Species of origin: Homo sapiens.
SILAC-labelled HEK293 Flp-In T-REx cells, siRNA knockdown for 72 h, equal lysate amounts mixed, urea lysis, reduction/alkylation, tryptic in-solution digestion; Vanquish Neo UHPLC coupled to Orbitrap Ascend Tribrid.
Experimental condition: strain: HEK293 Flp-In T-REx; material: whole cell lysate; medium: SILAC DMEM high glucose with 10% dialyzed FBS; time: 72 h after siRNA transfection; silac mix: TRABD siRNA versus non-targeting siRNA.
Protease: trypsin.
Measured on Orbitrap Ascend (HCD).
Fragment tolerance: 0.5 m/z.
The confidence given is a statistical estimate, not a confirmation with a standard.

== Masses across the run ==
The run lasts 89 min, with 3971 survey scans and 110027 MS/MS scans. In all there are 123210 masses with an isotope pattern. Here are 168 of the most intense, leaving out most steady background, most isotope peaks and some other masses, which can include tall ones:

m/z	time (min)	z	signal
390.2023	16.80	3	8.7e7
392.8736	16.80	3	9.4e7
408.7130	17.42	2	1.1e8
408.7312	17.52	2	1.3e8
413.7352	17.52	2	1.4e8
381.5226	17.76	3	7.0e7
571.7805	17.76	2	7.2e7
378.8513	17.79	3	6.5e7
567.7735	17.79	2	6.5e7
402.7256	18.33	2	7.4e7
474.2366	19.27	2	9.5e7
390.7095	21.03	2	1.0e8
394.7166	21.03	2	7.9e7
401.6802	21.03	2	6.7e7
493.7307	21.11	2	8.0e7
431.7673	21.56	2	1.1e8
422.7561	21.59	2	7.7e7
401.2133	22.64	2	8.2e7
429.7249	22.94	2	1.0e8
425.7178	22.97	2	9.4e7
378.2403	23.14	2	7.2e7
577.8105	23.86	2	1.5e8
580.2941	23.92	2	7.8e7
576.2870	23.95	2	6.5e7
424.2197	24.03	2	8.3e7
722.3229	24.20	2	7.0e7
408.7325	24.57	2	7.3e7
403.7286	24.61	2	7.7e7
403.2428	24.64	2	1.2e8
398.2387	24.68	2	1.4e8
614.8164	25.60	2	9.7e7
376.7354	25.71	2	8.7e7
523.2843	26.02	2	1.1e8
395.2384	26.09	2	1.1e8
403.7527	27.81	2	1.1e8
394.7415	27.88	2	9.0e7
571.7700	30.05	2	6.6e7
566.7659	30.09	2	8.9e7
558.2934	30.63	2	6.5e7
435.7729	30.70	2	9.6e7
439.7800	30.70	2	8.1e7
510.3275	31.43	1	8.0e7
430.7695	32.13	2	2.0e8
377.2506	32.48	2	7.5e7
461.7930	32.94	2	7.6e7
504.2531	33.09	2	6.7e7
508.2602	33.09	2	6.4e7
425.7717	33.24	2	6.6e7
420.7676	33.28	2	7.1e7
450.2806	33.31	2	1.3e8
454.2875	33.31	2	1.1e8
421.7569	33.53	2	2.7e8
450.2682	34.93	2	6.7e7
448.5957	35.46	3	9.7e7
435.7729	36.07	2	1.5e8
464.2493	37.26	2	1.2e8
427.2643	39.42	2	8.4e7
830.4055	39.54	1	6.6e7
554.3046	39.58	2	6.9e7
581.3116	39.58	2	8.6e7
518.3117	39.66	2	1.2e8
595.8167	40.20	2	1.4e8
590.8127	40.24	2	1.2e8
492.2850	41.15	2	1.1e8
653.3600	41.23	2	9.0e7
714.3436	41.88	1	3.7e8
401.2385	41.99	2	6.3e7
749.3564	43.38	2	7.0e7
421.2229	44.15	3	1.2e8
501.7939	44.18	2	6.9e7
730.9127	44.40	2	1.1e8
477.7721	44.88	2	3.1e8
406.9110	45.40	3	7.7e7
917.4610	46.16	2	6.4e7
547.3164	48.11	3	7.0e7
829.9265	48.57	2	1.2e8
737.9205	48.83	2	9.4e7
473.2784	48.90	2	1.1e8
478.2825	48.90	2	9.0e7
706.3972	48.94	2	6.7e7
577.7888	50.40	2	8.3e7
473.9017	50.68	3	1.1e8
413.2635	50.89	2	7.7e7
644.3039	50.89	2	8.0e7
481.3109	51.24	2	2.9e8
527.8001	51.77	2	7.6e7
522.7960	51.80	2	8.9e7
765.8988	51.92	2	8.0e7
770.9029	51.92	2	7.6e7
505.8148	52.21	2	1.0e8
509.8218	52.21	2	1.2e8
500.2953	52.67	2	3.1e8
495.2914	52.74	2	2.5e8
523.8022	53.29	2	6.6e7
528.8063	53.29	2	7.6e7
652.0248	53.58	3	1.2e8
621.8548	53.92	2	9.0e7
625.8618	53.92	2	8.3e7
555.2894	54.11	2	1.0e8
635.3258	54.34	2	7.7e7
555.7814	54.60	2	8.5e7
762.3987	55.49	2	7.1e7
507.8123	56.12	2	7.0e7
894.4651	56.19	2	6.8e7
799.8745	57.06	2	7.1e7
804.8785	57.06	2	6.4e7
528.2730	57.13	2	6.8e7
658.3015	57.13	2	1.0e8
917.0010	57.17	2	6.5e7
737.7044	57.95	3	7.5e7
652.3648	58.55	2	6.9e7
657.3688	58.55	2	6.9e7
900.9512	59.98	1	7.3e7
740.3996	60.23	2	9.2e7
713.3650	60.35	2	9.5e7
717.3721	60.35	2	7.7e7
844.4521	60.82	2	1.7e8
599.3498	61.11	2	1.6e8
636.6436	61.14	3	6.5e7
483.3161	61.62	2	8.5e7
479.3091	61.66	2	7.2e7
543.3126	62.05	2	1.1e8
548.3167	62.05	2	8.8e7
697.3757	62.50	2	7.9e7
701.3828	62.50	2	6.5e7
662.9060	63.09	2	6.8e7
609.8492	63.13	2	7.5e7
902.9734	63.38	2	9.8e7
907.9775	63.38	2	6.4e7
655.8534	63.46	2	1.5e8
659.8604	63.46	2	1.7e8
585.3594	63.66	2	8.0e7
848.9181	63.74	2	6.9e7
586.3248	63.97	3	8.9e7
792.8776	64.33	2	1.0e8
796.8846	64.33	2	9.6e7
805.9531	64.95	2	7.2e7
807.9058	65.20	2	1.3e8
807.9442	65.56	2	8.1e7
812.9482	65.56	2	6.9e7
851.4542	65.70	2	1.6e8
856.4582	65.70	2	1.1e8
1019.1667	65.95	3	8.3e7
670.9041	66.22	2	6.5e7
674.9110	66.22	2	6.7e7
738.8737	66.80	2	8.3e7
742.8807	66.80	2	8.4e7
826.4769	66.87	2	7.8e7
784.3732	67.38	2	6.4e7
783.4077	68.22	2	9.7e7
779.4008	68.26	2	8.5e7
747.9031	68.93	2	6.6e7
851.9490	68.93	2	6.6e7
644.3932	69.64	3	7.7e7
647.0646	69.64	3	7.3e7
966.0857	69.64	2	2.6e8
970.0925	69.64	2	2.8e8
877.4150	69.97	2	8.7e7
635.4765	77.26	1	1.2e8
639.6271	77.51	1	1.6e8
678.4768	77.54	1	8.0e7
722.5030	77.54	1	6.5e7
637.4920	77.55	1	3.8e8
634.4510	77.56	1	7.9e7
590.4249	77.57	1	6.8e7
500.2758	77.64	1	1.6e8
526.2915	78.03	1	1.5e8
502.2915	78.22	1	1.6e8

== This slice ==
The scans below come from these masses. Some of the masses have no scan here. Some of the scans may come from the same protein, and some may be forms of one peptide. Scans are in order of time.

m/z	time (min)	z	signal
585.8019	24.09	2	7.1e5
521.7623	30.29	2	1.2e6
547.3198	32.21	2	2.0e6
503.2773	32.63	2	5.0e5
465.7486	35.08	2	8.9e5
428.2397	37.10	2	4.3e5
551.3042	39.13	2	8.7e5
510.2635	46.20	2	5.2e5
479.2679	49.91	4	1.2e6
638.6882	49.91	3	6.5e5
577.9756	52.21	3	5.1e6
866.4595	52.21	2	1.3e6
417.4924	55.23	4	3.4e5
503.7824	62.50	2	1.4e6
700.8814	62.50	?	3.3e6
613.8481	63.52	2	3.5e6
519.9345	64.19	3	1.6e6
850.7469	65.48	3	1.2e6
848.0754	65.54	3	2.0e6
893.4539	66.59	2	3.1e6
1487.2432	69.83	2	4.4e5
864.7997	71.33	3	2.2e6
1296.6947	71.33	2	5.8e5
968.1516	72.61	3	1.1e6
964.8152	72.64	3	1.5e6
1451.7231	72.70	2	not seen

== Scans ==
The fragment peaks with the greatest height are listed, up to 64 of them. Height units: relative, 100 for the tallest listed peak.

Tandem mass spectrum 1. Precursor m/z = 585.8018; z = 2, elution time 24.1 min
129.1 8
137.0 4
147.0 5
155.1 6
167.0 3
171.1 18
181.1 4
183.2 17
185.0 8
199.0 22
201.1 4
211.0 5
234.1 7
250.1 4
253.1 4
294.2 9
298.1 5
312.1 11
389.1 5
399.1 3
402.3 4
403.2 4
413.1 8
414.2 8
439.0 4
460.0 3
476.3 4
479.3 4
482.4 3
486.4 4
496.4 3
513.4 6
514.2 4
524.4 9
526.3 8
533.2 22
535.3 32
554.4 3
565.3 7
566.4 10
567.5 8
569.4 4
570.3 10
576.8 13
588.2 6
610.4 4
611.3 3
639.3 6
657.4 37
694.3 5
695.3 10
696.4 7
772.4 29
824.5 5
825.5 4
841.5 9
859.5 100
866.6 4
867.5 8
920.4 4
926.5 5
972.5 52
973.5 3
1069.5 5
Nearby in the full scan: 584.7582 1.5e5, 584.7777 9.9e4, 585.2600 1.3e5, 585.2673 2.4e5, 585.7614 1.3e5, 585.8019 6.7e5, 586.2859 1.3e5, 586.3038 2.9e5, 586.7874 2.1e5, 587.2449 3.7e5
Peaks accounted for: y1+ +R(+10) = 185.0, y3+ +TQ = 414.2, y4+ +V = 513.4, y5+ +G = 570.3, y6+ +S = 657.4, y7+ +D = 772.4, y8+ +S = 859.5, y9+ +L = 972.5, y10+ +P = 1069.5, y10++ = 535.3, b2+ +TP = 199.0, b3+ +L = 312.1, b4+ +S = 399.1, y6-H2O+ = 639.3, y10-H2O++ = 526.3, b2-H2O+ = 181.1, b3-H2O+ = 294.2, a2+ = 171.1, precursor-H2O++ = 576.8, y9+ M+1 = 973.5
Sequence: TPLSDSGVTQR(+10)
How sure: very high, 99%
Source protein: tRNA N6-adenosine threonylcarbamoyltransferase (OSGEP, Q9NPF4)

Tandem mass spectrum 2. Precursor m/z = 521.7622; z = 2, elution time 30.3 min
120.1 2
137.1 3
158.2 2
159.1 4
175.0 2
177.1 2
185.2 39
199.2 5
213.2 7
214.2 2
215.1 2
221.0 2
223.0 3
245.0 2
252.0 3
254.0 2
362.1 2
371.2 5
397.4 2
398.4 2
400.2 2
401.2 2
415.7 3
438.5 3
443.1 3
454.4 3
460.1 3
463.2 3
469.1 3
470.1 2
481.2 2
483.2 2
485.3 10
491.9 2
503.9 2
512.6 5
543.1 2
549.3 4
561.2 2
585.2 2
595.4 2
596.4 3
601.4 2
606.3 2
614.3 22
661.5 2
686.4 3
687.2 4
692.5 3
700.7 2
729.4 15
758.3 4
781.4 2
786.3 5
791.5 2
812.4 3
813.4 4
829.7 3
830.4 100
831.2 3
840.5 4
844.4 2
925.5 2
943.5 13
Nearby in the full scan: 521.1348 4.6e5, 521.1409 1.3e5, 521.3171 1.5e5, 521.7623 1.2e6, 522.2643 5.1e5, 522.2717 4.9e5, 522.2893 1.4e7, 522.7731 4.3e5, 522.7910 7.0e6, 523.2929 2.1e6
Peaks accounted for: y2+ +WR(+10) = 371.2, y3+ +N = 485.3, y4+ +E = 614.3, y5+ +D = 729.4, y6+ +T = 830.4, y6++ = 415.7, y7+ +I = 943.5, b2+ +VI = 213.2, y4-H2O+ = 596.4, y6-H2O+ = 812.4, y6-NH3+ = 813.4, b7-H2O+ = 840.5, y1+ or a2+ = 185.2, immonium W = 159.1
Sequence: VITDENWR(+10)
How sure: very high, 99%
Source protein: Thioredoxin-related transmembrane protein 1 (TMX1, Q9H3N1)

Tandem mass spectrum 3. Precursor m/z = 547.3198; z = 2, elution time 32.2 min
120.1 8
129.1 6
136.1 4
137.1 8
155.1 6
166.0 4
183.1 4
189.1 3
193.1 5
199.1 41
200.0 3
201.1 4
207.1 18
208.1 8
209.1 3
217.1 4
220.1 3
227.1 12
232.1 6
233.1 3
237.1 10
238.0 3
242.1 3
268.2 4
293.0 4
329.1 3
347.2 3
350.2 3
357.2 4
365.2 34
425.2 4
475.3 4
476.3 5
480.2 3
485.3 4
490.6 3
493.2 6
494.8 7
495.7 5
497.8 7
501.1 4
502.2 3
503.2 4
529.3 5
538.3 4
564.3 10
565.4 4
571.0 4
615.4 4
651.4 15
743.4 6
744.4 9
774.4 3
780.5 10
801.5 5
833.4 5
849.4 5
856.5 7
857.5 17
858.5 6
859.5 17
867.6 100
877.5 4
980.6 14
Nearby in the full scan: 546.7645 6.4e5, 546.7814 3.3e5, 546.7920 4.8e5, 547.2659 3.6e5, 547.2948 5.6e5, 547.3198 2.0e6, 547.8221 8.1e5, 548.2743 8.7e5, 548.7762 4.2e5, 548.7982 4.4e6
Peaks accounted for: y1+ +K(+8) = 155.1, y2+ +L = 268.2, y3+ +P = 365.2, y4+ +Q = 493.2, y5+ +A = 564.3, y6+ +S = 651.4, y7+ +E = 780.5, y8+ +S = 867.6, y9+ +L = 980.6, b2+ +LL = 227.1, y1-H2O+ = 137.1, y3-H2O+ = 347.2, y4-H2O+ = 475.3, y4-NH3+ = 476.3, y8-H2O+ = 849.4, b4-H2O+ = 425.2, a2+ = 199.1, precursor-H2O++ = 538.3, y5+ M+1 = 565.4
Sequence: LLSESAQPLK(+8)
How sure: very high, 99%
Source protein: Thioredoxin-related transmembrane protein 1 (TMX1, Q9H3N1)

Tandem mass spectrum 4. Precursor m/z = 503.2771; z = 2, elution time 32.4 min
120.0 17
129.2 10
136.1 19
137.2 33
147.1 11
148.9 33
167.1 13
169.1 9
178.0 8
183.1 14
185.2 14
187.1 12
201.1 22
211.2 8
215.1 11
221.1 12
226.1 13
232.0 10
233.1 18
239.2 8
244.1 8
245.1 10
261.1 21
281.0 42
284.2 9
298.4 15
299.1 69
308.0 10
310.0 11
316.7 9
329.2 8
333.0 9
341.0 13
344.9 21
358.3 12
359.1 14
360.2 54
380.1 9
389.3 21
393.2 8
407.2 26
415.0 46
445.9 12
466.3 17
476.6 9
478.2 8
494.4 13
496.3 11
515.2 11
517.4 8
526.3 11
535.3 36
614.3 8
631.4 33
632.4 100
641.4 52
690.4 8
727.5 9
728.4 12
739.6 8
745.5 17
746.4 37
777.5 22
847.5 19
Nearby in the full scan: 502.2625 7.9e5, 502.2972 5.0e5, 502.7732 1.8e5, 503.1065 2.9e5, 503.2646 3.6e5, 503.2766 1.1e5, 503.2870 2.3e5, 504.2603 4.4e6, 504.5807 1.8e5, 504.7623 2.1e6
Peaks accounted for: y2+ +AK(+8) = 226.1, y5+ +PPD = 535.3, y6+ +P = 632.4, y7+ +I = 745.5, b2+ +YP = 261.1, y1-H2O+ = 137.2, y5-H2O+ = 517.4, y7-H2O+ = 727.5, a2+ = 233.1, precursor-H2O++ = 494.4
Sequence: YPIPPPDAK(+8)
How sure: very high, 99%
Source protein: Dual specificity mitogen-activated protein kinase kinase 1 (MAP2K1, Q02750) (or a close relative)

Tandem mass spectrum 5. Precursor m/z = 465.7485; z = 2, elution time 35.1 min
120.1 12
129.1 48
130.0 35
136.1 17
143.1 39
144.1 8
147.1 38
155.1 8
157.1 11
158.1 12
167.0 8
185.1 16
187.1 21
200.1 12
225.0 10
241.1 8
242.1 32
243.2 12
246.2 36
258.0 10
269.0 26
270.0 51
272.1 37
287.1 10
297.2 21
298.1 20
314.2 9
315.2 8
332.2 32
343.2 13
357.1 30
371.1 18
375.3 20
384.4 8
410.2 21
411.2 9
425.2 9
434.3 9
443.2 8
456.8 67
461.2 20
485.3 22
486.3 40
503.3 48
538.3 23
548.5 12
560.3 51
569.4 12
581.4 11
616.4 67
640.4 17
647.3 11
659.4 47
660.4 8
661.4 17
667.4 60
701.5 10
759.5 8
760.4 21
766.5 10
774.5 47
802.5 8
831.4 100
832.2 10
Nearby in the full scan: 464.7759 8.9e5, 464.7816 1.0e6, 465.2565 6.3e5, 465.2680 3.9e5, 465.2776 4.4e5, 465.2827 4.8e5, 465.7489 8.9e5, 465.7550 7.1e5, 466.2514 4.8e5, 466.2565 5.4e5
Peaks accounted for: y1+ +R(+10) = 185.1, y2+ +F = 332.2, y3+ +E = 461.2, y4+ +V = 560.3, y5+ +V = 659.4, y6+ +D = 774.5, y7+ +G = 831.4, b2+ +VG = 157.1, b3+ +D = 272.1, b4+ +V = 371.1, y1-H2O+ = 167.0, y2-H2O+ = 314.2, y3-H2O+ = 443.2, b6-H2O+ = 581.4, a2+ = 129.1, a4+ = 343.2, precursor-H2O++ = 456.8, immonium F = 120.1, y5+ M+1 = 660.4
Sequence: VGDVVEFR(+10)
How sure: very high, 99%
Source protein: NADH-cytochrome b5 reductase 1 (CYB5R1, Q9UHQ9)

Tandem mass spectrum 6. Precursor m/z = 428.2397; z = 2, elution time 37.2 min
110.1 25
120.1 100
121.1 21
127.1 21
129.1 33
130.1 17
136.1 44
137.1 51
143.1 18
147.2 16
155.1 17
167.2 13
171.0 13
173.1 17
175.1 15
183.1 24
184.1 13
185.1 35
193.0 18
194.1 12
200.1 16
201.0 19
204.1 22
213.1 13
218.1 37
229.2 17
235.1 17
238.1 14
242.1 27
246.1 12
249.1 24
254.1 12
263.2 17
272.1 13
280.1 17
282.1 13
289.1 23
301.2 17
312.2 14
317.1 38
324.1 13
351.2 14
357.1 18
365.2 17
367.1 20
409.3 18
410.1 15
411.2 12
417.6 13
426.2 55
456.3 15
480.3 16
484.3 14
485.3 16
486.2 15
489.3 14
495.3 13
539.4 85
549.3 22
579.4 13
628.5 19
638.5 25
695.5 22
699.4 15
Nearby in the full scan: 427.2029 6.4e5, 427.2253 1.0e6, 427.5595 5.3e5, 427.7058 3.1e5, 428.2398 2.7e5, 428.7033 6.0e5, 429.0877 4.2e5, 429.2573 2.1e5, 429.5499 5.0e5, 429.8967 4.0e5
Peaks accounted for: y1+ +R(+10) = 185.1, y4+ +GAL = 426.2, y5+ +L = 539.4, y6+ +V = 638.5, y7+ +G = 695.5, b2+ +C(cam)G = 218.1, b3+ +V = 317.1, y3-H2O+ = 351.2, b2-H2O+ = 200.1, a3+ = 289.1
Sequence: C(cam)GVLGALR(+10)
How sure: very high, 99%
Source protein: Protein THEM6 (THEM6, Q8WUY1)

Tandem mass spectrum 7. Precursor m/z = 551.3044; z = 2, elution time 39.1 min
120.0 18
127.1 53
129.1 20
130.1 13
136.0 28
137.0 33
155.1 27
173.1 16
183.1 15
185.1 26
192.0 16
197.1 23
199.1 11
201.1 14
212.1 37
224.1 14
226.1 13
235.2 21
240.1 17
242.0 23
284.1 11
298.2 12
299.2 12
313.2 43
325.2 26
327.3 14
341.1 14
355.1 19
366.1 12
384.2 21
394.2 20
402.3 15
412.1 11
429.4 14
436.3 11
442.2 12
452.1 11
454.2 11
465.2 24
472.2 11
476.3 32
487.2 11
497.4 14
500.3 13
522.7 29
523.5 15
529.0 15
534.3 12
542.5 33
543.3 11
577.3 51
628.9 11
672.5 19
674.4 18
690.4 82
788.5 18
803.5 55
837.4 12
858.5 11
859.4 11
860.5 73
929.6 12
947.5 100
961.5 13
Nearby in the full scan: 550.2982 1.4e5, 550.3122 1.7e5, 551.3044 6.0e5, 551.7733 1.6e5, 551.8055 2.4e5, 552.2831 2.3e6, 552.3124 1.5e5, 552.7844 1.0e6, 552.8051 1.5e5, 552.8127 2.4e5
Peaks accounted for: y2+ +GK(+8) = 212.1, y3+ +T = 313.2, y4+ +Y = 476.3, y5+ +T = 577.3, y6+ +L = 690.4, y7+ +L = 803.5, y7++ = 402.3, y8+ +G = 860.5, y9+ +S = 947.5, b3+ +GPS = 242.0, b4+ +G = 299.2, b5+ +L = 412.1, b3-H2O+ = 224.1, b5-H2O+ = 394.2, a2+ = 127.1, b2-H2O+ or y1-H2O+ = 137.0, y1+ or b2+ = 155.1, y9-H2O+ or b10-H2O+ = 929.6, precursor-H2O++ = 542.5, immonium Y = 136.0
Sequence: GPSGLLTYTGK(+8)
How sure: very high, 99%
Source protein: NADH-cytochrome b5 reductase 1 (CYB5R1, Q9UHQ9)

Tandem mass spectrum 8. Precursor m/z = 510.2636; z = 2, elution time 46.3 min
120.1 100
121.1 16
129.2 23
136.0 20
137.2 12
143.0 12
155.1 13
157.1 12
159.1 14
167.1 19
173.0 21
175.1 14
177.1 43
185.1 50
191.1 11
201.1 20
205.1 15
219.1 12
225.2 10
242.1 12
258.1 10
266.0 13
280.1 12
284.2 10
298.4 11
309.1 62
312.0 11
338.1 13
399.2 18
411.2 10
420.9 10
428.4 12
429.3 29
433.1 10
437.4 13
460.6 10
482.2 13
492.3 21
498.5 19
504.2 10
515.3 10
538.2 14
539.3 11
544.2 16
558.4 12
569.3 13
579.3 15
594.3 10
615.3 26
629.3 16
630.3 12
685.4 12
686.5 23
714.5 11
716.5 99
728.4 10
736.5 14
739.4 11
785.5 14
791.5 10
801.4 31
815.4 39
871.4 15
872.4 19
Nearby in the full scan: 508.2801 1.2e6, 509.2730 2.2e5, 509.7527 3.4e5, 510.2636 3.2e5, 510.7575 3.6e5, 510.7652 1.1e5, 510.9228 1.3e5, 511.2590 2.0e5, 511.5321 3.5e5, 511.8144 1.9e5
Peaks accounted for: y1+ +R(+10) = 185.1, y3+ +MI = 429.3, y4+ +D = 544.2, y5+ +A = 615.3, y6+ +T = 716.5, y7+ +V = 815.4, b2+ +GF = 205.1, y1-H2O+ = 167.1, y3-H2O+ = 411.2, a2+ = 177.1, immonium F = 120.1
Sequence: GFVTADMIR(+10)
How sure: very high, 99%
Source protein: NADH-cytochrome b5 reductase 1 (CYB5R1, Q9UHQ9)

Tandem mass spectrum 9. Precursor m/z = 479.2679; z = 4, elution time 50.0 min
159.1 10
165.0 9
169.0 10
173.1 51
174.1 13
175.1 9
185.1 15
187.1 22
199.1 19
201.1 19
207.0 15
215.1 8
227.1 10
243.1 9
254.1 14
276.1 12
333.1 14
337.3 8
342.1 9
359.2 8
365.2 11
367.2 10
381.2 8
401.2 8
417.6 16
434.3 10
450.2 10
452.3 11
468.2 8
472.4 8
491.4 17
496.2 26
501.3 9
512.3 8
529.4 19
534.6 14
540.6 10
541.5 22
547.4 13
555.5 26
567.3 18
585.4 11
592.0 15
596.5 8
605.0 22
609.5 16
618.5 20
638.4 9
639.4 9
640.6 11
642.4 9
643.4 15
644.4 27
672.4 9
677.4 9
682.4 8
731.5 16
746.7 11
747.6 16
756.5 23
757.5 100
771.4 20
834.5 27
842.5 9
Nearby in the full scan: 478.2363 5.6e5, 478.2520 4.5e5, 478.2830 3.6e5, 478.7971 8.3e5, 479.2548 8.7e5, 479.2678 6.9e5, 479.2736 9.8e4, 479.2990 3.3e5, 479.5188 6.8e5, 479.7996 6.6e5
Peaks accounted for: y1+ +R(+10) = 185.1, y3+ +LK(+8) = 434.3, y4+ +L = 547.4, y5+ +A = 618.5, y6+ +E = 747.6, y7+ +S = 834.5, y8++ +F = 491.4, y10++ +TS = 585.4, y12+++ +DE = 472.4, b5+ = 501.3
Sequence: VK(+8)PAPDETSFSEALLK(+8)R(+10)
How sure: very high, 99%
Source protein: Interleukin enhancer-binding factor 2 (ILF2, Q12905)

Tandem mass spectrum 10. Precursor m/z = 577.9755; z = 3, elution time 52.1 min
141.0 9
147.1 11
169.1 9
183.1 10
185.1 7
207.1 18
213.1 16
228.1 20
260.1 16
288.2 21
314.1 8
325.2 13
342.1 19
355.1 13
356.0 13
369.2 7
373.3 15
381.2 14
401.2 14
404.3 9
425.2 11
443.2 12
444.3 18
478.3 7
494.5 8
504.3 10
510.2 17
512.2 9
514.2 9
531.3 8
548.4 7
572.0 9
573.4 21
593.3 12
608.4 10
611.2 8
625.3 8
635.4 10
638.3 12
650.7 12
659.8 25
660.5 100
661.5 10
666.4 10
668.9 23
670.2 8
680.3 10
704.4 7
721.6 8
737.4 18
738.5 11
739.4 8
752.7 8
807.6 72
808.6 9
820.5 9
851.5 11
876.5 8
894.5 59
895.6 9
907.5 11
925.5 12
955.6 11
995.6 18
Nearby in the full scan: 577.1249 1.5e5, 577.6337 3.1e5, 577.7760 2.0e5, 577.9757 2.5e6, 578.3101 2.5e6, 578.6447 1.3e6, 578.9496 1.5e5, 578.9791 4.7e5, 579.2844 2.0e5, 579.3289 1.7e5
Peaks accounted for: y1+ +K = 147.1, y2+ +L = 260.1, y3+ +L = 373.3, y4+ +A = 444.3, y5+ +E = 573.4, y6+ +S = 660.5, y7+ +F = 807.6, y7++ = 404.3, y8+ +S = 894.5, y9+ +T = 995.6, y12++ +PDE = 668.9, y13++ +A = 704.4, y14++ +P = 752.7, b2+ +VK = 228.1, b3+ +P = 325.2, b6+ +APD = 608.4, b7+ +E = 737.4, b7++ = 369.2, b9+ +TS = 925.5, b13++ = 680.3, y11-H2O++ = 611.2, b8-H2O+ = 820.5, b9-H2O+ = 907.5, y6+ M+1 = 661.5, b7+ M+1 = 738.5, y7+ M+1 = 808.6, y8+ M+1 = 895.6
Sequence: VKPAPDETSFSEALLK
How sure: very high, 99%
Source protein: Interleukin enhancer-binding factor 2 (ILF2, Q12905)

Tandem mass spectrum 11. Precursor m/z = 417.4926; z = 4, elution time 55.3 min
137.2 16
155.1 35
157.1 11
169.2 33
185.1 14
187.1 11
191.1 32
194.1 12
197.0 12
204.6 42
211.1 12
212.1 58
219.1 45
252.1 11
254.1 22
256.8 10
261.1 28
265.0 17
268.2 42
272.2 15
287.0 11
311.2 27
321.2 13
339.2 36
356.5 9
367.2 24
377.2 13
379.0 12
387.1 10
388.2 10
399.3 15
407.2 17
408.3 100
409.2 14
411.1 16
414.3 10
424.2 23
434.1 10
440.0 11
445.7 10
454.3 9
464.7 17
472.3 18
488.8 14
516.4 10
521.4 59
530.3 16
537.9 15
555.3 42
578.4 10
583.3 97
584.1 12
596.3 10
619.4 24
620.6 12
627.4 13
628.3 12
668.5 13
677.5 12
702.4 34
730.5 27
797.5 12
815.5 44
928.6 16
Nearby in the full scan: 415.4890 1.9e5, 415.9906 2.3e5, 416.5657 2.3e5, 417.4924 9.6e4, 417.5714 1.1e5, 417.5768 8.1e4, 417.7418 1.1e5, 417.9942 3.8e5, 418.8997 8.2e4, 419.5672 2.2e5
Peaks accounted for: y1+ +K(+8) = 155.1, y2+ +G = 212.1, y3+ +V = 311.2, y4+ +P = 408.3, y4++ = 204.6, y5+ +L = 521.4, y5++ = 261.1, y6+ +G = 578.4, y13++ = 668.5, b2+ +FA = 219.1, b5+ +LPT = 530.3, b9++ = 488.8, y2-H2O+ = 194.1, b6-H2O+ = 583.3, a2+ = 191.1, y4+ M+1 = 409.2, b6-H2O+ M+1 = 584.1
Sequence: FALPTAHHTLGLPVGK(+8)
How sure: very high, 99%
Source protein: NADH-cytochrome b5 reductase 1 (CYB5R1, Q9UHQ9)

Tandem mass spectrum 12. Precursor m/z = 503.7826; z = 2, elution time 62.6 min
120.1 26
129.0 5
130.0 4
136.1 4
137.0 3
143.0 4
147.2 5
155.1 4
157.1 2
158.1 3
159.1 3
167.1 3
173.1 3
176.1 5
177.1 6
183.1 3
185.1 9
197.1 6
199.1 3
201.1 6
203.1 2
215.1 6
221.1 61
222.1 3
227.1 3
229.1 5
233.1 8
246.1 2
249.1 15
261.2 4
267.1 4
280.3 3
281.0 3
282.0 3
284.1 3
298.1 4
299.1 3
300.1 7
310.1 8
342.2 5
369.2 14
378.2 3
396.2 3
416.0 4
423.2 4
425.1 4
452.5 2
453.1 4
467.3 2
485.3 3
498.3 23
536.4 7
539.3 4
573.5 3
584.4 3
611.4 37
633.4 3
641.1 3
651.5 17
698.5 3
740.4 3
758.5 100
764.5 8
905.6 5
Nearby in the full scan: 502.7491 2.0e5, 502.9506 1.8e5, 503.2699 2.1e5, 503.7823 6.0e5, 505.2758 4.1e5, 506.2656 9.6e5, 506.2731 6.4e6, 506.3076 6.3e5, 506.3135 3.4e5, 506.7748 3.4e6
Peaks accounted for: y1+ +R(+10) = 185.1, y3+ +AL = 369.2, y4+ +E = 498.3, y5+ +L = 611.4, y6+ +F = 758.5, y7+ +F = 905.6, b2+ +TF = 249.1, b3+ +F = 396.2, y1-H2O+ = 167.1, y2-H2O+ = 280.3, y6-H2O+ = 740.4, b3-H2O+ = 378.2, a2+ = 221.1, immonium F = 120.1
Sequence: TFFLEALR(+10)
How sure: very high, 99%
Source protein: Haloacid dehalogenase-like hydrolase domain-containing protein 2 (HDHD2, Q9H0R4)

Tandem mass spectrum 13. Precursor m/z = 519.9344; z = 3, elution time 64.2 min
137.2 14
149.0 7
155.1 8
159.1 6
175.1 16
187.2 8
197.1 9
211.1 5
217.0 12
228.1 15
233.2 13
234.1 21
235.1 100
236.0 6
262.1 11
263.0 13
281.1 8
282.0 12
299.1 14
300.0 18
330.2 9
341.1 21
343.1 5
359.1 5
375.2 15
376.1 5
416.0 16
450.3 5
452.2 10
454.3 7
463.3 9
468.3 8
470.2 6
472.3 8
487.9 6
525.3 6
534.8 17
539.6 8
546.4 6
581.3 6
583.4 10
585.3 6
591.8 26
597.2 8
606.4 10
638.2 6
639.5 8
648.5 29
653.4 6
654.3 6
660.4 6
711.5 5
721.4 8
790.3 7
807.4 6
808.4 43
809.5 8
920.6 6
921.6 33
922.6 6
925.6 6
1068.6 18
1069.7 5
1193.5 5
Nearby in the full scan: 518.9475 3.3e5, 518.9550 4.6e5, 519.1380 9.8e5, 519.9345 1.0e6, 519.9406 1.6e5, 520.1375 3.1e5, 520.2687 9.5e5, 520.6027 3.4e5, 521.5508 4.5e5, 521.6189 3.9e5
Peaks accounted for: y1+ +K(+8) = 155.1, y2+ +W = 341.1, y3+ +E = 470.2, y4+ +K(+8) = 606.4, y5+ +D = 721.4, y6+ +S = 808.4, y7+ +I = 921.6, y8+ +F = 1068.6, y8++ = 534.8, y9++ +N = 591.8, y10++ +I = 648.5, b2+ +DF = 263.0, y1-H2O+ = 137.2, y3-H2O+ = 452.2, y10-H2O++ = 639.5, b4-H2O+ = 472.3, a2+ = 235.1, immonium W = 159.1, y6+ M+1 = 809.5, y7+ M+1 = 922.6, y8+ M+1 = 1069.7
Sequence: DFINFISDK(+8)EWK(+8)
How sure: very high, 99%
Source protein: Thioredoxin-related transmembrane protein 1 (TMX1, Q9H3N1)

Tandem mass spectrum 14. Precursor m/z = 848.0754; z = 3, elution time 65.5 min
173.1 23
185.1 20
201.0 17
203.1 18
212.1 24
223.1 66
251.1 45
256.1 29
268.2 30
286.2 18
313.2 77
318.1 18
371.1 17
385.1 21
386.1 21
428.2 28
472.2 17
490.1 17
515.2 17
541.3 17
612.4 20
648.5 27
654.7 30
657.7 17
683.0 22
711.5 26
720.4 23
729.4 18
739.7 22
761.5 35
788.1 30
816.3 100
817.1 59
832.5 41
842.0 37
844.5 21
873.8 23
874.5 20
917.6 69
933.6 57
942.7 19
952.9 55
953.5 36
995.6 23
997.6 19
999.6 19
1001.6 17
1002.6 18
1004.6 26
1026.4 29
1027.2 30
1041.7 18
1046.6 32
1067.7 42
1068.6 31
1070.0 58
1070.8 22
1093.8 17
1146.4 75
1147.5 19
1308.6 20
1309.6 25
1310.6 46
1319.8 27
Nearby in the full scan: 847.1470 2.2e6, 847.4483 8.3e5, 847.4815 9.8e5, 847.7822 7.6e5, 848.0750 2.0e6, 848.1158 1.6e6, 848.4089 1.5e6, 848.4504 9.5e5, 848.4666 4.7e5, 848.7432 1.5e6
Peaks accounted for: y6+ = 648.5, y7+ +L = 761.5, y8+ +A = 832.5, y9+ +T = 933.6, y10+ +L = 1046.6, b4+ = 515.2, b6+ +TL = 729.4, b7+ +D = 844.5, b8+ +C(cam) = 1004.6, b11+ +C(cam)GS = 1308.6, b11++ = 654.7, y4-H2O+ = 428.2, b6-H2O+ = 711.5, b9-H2O+ = 1146.4, precursor-H2O+++ = 842.0, b9-H2O+ M+1 = 1147.5
Sequence: TFHETLDC(cam)C(cam)GSSTLTALTTSVLK
How sure: very high, 99%
Source protein: CD81 antigen (CD81, P60033)

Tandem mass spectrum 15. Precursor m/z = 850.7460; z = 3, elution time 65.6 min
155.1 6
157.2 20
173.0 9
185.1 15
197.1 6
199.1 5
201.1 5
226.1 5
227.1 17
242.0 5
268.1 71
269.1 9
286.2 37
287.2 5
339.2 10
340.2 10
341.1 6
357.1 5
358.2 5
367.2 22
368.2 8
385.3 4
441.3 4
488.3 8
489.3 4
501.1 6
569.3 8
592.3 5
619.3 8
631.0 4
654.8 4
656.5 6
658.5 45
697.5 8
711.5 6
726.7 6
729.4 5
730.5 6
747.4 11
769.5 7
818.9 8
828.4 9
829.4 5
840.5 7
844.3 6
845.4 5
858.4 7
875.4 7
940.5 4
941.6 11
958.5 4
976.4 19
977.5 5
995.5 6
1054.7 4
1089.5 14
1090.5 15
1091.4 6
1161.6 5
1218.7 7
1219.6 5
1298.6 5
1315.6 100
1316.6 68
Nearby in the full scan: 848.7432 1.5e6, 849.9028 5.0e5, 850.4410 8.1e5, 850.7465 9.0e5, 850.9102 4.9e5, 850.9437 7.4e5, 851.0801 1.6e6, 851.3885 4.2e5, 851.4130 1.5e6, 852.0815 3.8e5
Compared with scan 14, the neutral mass is about 8.01 Da heavier. Recurring here: scan 14's b6+, b7+ and b11++. Moved by the same mass: scan 14's y7+ to 769.5, y8+ to 840.5, y9+ to 941.6, y10+ to 1054.7.
Peaks accounted for: y1+ +K(+8) = 155.1, y2+ +L = 268.1, y3+ +V = 367.2, y7+ = 769.5, y7++ = 385.3, y8+ +A = 840.5, y9+ +T = 941.6, y10+ +L = 1054.7, b6+ = 729.4, b7+ +D = 844.3, b11++ = 654.8, a3+ = 358.2, a8+ = 976.4
Sequence: TFHETLDC(cam)C(cam)GSSTLTALTTSVLK(+8)
How sure: very high, 99%
Source protein: CD81 antigen (CD81, P60033)

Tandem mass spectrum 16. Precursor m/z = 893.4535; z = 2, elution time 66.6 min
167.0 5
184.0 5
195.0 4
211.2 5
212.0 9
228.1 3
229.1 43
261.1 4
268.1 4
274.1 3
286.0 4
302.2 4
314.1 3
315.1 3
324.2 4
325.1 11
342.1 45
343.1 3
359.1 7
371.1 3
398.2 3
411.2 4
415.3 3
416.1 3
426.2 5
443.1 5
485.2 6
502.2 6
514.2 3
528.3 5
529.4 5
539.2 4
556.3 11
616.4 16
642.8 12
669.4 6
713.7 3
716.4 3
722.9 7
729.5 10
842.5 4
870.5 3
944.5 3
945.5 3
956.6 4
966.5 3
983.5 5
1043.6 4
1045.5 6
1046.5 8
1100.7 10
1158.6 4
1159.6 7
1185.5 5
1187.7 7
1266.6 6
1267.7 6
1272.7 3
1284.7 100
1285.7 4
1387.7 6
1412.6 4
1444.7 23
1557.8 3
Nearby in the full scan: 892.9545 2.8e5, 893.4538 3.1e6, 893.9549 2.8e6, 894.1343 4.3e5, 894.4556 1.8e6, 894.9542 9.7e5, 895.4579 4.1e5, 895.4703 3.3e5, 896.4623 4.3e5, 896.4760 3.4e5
Peaks accounted for: y2+ +FK(+8) = 302.2, y3+ +L = 415.3, y4+ +N = 529.4, y5+ +S = 616.4, y6+ +I = 729.5, y7+ +I = 842.5, y8+ +N = 956.6, y9+ +S = 1043.6, y10+ +G = 1100.7, y11+ +S = 1187.7, y12+ +P = 1284.7, y12++ = 642.8, y13+ +C(cam) = 1444.7, y13++ = 722.9, y14+ +L = 1557.8, b2+ +NN = 229.1, b3+ +L = 342.1, b4+ +C(cam) = 502.2, b9+ = 944.5, y12-H2O+ = 1266.6, y12-NH3+ = 1267.7, b2-H2O+ = 211.2, b2-NH3+ = 212.0, b3-H2O+ = 324.2, b3-NH3+ = 325.1, b4-NH3+ = 485.2, b6-NH3+ = 669.4, a3+ = 314.1, y12+ M+1 = 1285.7
Sequence: NNLC(cam)PSGSNIISNLFK(+8)
How sure: very high, 99%
Source protein: CD81 antigen (CD81, P60033)

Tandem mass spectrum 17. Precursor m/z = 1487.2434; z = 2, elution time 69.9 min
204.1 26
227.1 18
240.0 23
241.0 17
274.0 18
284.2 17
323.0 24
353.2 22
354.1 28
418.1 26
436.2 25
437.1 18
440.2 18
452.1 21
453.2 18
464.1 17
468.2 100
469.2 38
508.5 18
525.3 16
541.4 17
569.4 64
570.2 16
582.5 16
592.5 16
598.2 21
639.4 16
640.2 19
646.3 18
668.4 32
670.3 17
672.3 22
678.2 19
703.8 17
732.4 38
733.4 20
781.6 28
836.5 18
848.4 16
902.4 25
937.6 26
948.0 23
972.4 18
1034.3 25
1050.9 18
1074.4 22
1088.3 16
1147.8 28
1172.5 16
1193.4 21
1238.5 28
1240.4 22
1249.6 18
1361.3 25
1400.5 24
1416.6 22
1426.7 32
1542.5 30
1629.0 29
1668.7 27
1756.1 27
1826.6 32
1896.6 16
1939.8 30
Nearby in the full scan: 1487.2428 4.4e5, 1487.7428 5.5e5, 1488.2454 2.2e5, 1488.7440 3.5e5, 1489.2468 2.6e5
Peaks accounted for: y4+ = 468.2, y5+ +T = 569.4, y6+ +V = 668.4, y7+ +I = 781.6, y9+ +GV = 937.6, y11+ +WD = 1238.5, y13+ +ST = 1426.7, y15+ +EI = 1668.7, y17+ +AS = 1826.6, y18+ +L = 1939.8, b2+ +IL = 227.1, b5+ +GQE = 541.4, b6+ +G = 598.2, b10+ = 1034.3, y3-H2O+ = 353.2, y3-NH3+ = 354.1, b14-H2O+ = 1416.6, y2+ or b3+ = 284.2, y4+ M+1 = 469.2, y5+ M+1 = 570.2
Sequence: ILGQEGDASYLASEISTWDGVIVTPSEK(+8)
How sure: very high, 99%
Source protein: Interleukin enhancer-binding factor 2 (ILF2, Q12905)

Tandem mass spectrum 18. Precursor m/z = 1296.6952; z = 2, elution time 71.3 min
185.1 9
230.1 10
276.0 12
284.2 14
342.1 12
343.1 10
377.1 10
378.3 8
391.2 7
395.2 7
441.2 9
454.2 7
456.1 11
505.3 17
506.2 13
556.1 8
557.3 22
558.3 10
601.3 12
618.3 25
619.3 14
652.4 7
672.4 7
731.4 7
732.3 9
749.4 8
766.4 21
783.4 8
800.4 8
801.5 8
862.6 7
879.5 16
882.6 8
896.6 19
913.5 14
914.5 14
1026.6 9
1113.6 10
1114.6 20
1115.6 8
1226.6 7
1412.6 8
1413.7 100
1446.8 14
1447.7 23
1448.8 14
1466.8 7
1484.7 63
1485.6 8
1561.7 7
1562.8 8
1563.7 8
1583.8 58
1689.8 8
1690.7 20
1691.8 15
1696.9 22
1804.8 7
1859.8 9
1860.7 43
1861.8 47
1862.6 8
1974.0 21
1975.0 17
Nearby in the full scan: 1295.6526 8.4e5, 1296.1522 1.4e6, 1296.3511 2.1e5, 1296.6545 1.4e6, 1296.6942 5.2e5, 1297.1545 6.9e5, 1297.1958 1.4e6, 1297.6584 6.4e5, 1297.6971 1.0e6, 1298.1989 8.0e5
Peaks accounted for: y1+ +R(+10) = 185.1, y2+ +V = 284.2, y7+ = 882.6, y12+ = 1413.7, y13+ +A = 1484.7, y14+ +V = 1583.8, y15+ +I = 1696.9, b3+ +INN = 342.1, b4+ +V = 441.2, b8+ = 896.6, y3-H2O+ = 395.2, y13-H2O+ = 1466.8, b6-NH3+ = 652.4, b8-NH3+ = 879.5, b7-NH3+ or y6-NH3+ = 766.4, y13+ M+1 = 1485.6
Sequence: INNVIDNLIVAPGTFEVQIEEVR(+10)
How sure: high, 90%
Source protein: Interleukin enhancer-binding factor 2 (ILF2, Q12905)

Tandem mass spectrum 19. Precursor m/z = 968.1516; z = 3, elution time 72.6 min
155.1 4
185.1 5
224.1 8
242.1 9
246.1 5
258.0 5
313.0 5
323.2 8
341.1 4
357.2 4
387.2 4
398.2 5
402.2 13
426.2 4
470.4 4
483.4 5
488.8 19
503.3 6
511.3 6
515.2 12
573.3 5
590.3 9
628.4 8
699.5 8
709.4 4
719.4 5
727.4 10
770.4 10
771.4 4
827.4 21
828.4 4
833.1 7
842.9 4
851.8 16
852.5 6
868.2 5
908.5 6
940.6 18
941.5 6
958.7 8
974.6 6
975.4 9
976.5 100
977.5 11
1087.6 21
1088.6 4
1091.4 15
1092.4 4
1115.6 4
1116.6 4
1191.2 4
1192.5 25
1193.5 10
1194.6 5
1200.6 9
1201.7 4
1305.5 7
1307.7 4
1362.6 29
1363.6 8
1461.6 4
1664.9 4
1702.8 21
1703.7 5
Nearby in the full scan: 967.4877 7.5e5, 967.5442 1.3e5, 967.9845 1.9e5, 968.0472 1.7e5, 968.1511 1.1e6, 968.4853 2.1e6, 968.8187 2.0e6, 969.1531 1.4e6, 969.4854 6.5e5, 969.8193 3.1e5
Peaks accounted for: y1+ +R(+10) = 185.1, y3++ +NF = 224.1, y4+ +G = 503.3, y5+ +S = 590.3, y6+ +E = 719.4, y8+ +PC(cam) = 976.5, y8++ = 488.8, y9+ +D = 1091.4, y10+ +T = 1192.5, y11+ +I = 1305.5, y12+ +G = 1362.6, y13+ +V = 1461.6, y16+ +PGS = 1702.8, y16++ = 851.8, y17++ +L = 908.5, b3+ +C(cam)LQ = 402.2, b4+ +I = 515.2, b5+ +L = 628.4, b6+ +A = 699.5, b7+ +A = 770.4, b8+ +G = 827.4, b9+ +L = 940.6, b10+ +F = 1087.6, y5-NH3+ = 573.3, y16-H2O++ = 842.9, a2+ = 246.1, b11+ or b23++ = 1200.6, b7+ M+1 = 771.4, b8+ M+1 = 828.4, b9+ M+1 = 941.5, y8+ M+1 = 977.5, b10+ M+1 = 1088.6, y9+ M+1 = 1092.4, y10+ M+1 = 1193.5, y12+ M+1 = 1363.6, y16+ M+1 = 1703.7
Sequence: C(cam)LQILAAGLFLPGSVGITDPC(cam)ESGNFR(+10)
How sure: very high, 99%
Source protein: Interleukin enhancer-binding factor 2 (ILF2, Q12905)

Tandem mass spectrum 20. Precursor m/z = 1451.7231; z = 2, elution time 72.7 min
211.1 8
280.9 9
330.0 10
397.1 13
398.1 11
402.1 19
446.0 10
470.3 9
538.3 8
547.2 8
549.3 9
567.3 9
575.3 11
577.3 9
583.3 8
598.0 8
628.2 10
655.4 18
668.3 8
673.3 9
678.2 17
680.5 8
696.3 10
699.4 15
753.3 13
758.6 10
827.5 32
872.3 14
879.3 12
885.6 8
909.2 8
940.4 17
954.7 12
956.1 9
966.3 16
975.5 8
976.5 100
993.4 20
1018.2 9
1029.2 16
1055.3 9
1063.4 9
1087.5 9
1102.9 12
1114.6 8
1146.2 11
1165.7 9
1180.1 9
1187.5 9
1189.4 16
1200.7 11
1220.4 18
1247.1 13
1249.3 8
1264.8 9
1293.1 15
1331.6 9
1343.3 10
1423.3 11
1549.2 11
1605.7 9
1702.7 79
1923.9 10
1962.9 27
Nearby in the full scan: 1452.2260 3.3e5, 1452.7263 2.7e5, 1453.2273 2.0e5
Same neutral mass as scan 19, at another charge and at about the same time. The peaks in common include that scan's b3+, b5+, b6+, b8+, b9+, b10+, y8+ and y16+.
Peaks accounted for: y3+ +NFR(+10) = 446.0, y7+ = 879.3, y8+ +P = 976.5, y15+ = 1605.7, y16+ +P = 1702.7, y18+ +FL = 1962.9, b3+ +C(cam)LQ = 402.1, b5+ +IL = 628.2, b6+ +A = 699.4, b8+ +AG = 827.5, b9+ +L = 940.4, b10+ +F = 1087.5, b11+ +L = 1200.7, b7-NH3+ = 753.3
Sequence: C(cam)LQILAAGLFLPGSVGITDPC(cam)ESGNFR(+10)
How sure: high, 90%
Source protein: Interleukin enhancer-binding factor 2 (ILF2, Q12905)

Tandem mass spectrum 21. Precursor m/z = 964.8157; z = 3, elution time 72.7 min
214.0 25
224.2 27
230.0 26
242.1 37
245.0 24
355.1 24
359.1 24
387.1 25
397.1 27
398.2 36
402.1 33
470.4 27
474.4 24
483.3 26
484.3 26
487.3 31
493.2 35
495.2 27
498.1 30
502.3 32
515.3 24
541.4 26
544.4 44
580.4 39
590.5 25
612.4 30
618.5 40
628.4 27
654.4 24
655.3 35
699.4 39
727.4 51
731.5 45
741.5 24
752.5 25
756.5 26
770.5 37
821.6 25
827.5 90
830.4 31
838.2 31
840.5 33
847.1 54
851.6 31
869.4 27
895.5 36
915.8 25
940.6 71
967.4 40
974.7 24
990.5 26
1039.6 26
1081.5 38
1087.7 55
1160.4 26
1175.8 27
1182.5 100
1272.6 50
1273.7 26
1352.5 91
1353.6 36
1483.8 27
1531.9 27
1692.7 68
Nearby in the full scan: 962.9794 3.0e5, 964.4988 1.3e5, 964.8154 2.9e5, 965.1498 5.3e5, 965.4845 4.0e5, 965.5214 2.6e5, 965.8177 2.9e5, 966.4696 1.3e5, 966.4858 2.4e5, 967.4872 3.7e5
Relative to scan 20, the neutral mass is about 10.01 Da lighter. Shared peaks include that scan's b3+, b5+, b6+, b8+, b9+ and b10+. Shifted by that mass: that scan's y7+ to 869.4, y16+ to 1692.7.
Peaks accounted for: y4+ = 493.2, y5+ +S = 580.4, y7+ +C(cam)E = 869.4, y9+ +DP = 1081.5, y9++ = 541.4, y10+ +T = 1182.5, y12+ +GI = 1352.5, y16+ = 1692.7, y16++ = 847.1, b3+ +C(cam)LQ = 402.1, b4+ +I = 515.3, b5+ +L = 628.4, b6+ +A = 699.4, b7+ +A = 770.5, b8+ +G = 827.5, b9+ +L = 940.6, b10+ +F = 1087.7, b7-H2O+ = 752.5, y12+ M+1 = 1353.6
Sequence: C(cam)LQILAAGLFLPGSVGITDPC(cam)ESGNFR
How sure: very high, 99%
Source protein: Interleukin enhancer-binding factor 2 (ILF2, Q12905)

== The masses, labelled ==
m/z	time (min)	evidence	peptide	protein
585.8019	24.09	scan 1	TPLSDSGVTQR(+10)	OSGEP
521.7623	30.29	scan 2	VITDENWR(+10)	TMX1
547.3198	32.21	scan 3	LLSESAQPLK(+8)	TMX1
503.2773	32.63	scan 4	YPIPPPDAK(+8)	MAP2K1 (or a close relative)
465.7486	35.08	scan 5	VGDVVEFR(+10)	CYB5R1
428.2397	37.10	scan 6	C(cam)GVLGALR(+10)	THEM6
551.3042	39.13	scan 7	GPSGLLTYTGK(+8)	CYB5R1
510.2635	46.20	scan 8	GFVTADMIR(+10)	CYB5R1
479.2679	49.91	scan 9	VK(+8)PAPDETSFSEALLK(+8)R(+10)	ILF2
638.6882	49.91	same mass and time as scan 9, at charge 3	VK(+8)PAPDETSFSEALLK(+8)R(+10)	ILF2
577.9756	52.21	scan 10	VKPAPDETSFSEALLK	ILF2
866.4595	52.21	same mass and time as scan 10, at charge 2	VKPAPDETSFSEALLK	ILF2
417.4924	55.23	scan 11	FALPTAHHTLGLPVGK(+8)	CYB5R1
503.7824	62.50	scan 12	TFFLEALR(+10)	HDHD2
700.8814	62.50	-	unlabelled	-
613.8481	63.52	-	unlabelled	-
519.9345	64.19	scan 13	DFINFISDK(+8)EWK(+8)	TMX1
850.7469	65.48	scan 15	TFHETLDC(cam)C(cam)GSSTLTALTTSVLK(+8)	CD81
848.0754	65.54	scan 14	TFHETLDC(cam)C(cam)GSSTLTALTTSVLK	CD81
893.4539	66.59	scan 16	NNLC(cam)PSGSNIISNLFK(+8)	CD81
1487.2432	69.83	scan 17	ILGQEGDASYLASEISTWDGVIVTPSEK(+8)	ILF2
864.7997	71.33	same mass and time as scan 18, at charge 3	INNVIDNLIVAPGTFEVQIEEVR(+10)	ILF2
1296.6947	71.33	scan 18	INNVIDNLIVAPGTFEVQIEEVR(+10)	ILF2
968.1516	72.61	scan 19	C(cam)LQILAAGLFLPGSVGITDPC(cam)ESGNFR(+10)	ILF2
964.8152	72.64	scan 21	C(cam)LQILAAGLFLPGSVGITDPC(cam)ESGNFR	ILF2
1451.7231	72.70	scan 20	C(cam)LQILAAGLFLPGSVGITDPC(cam)ESGNFR(+10)	ILF2

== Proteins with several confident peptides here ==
- Scans 2, 3 and 13: 3 peptides of Thioredoxin-related transmembrane protein 1 (TMX1, Q9H3N1). These scans cover residues 33-40, 122-133 and 224-233 of its 280 residues.
- Scans 5, 7, 8 and 11: 4 peptides of NADH-cytochrome b5 reductase 1 (CYB5R1, Q9UHQ9). These scans cover residues 66-81, 140-158 and 255-263 of its 305 residues.
- Scans 9, 10, 17, 18, 19, 20 and 21: 5 peptides of Interleukin enhancer-binding factor 2 (ILF2, Q12905). These scans cover residues 44-60, 81-103, 271-297 and 329-356 of its 390 residues.
- Scans 14, 15 and 16: 2 peptides of CD81 antigen (CD81, P60033). These scans cover residues 149-187 of its 236 residues.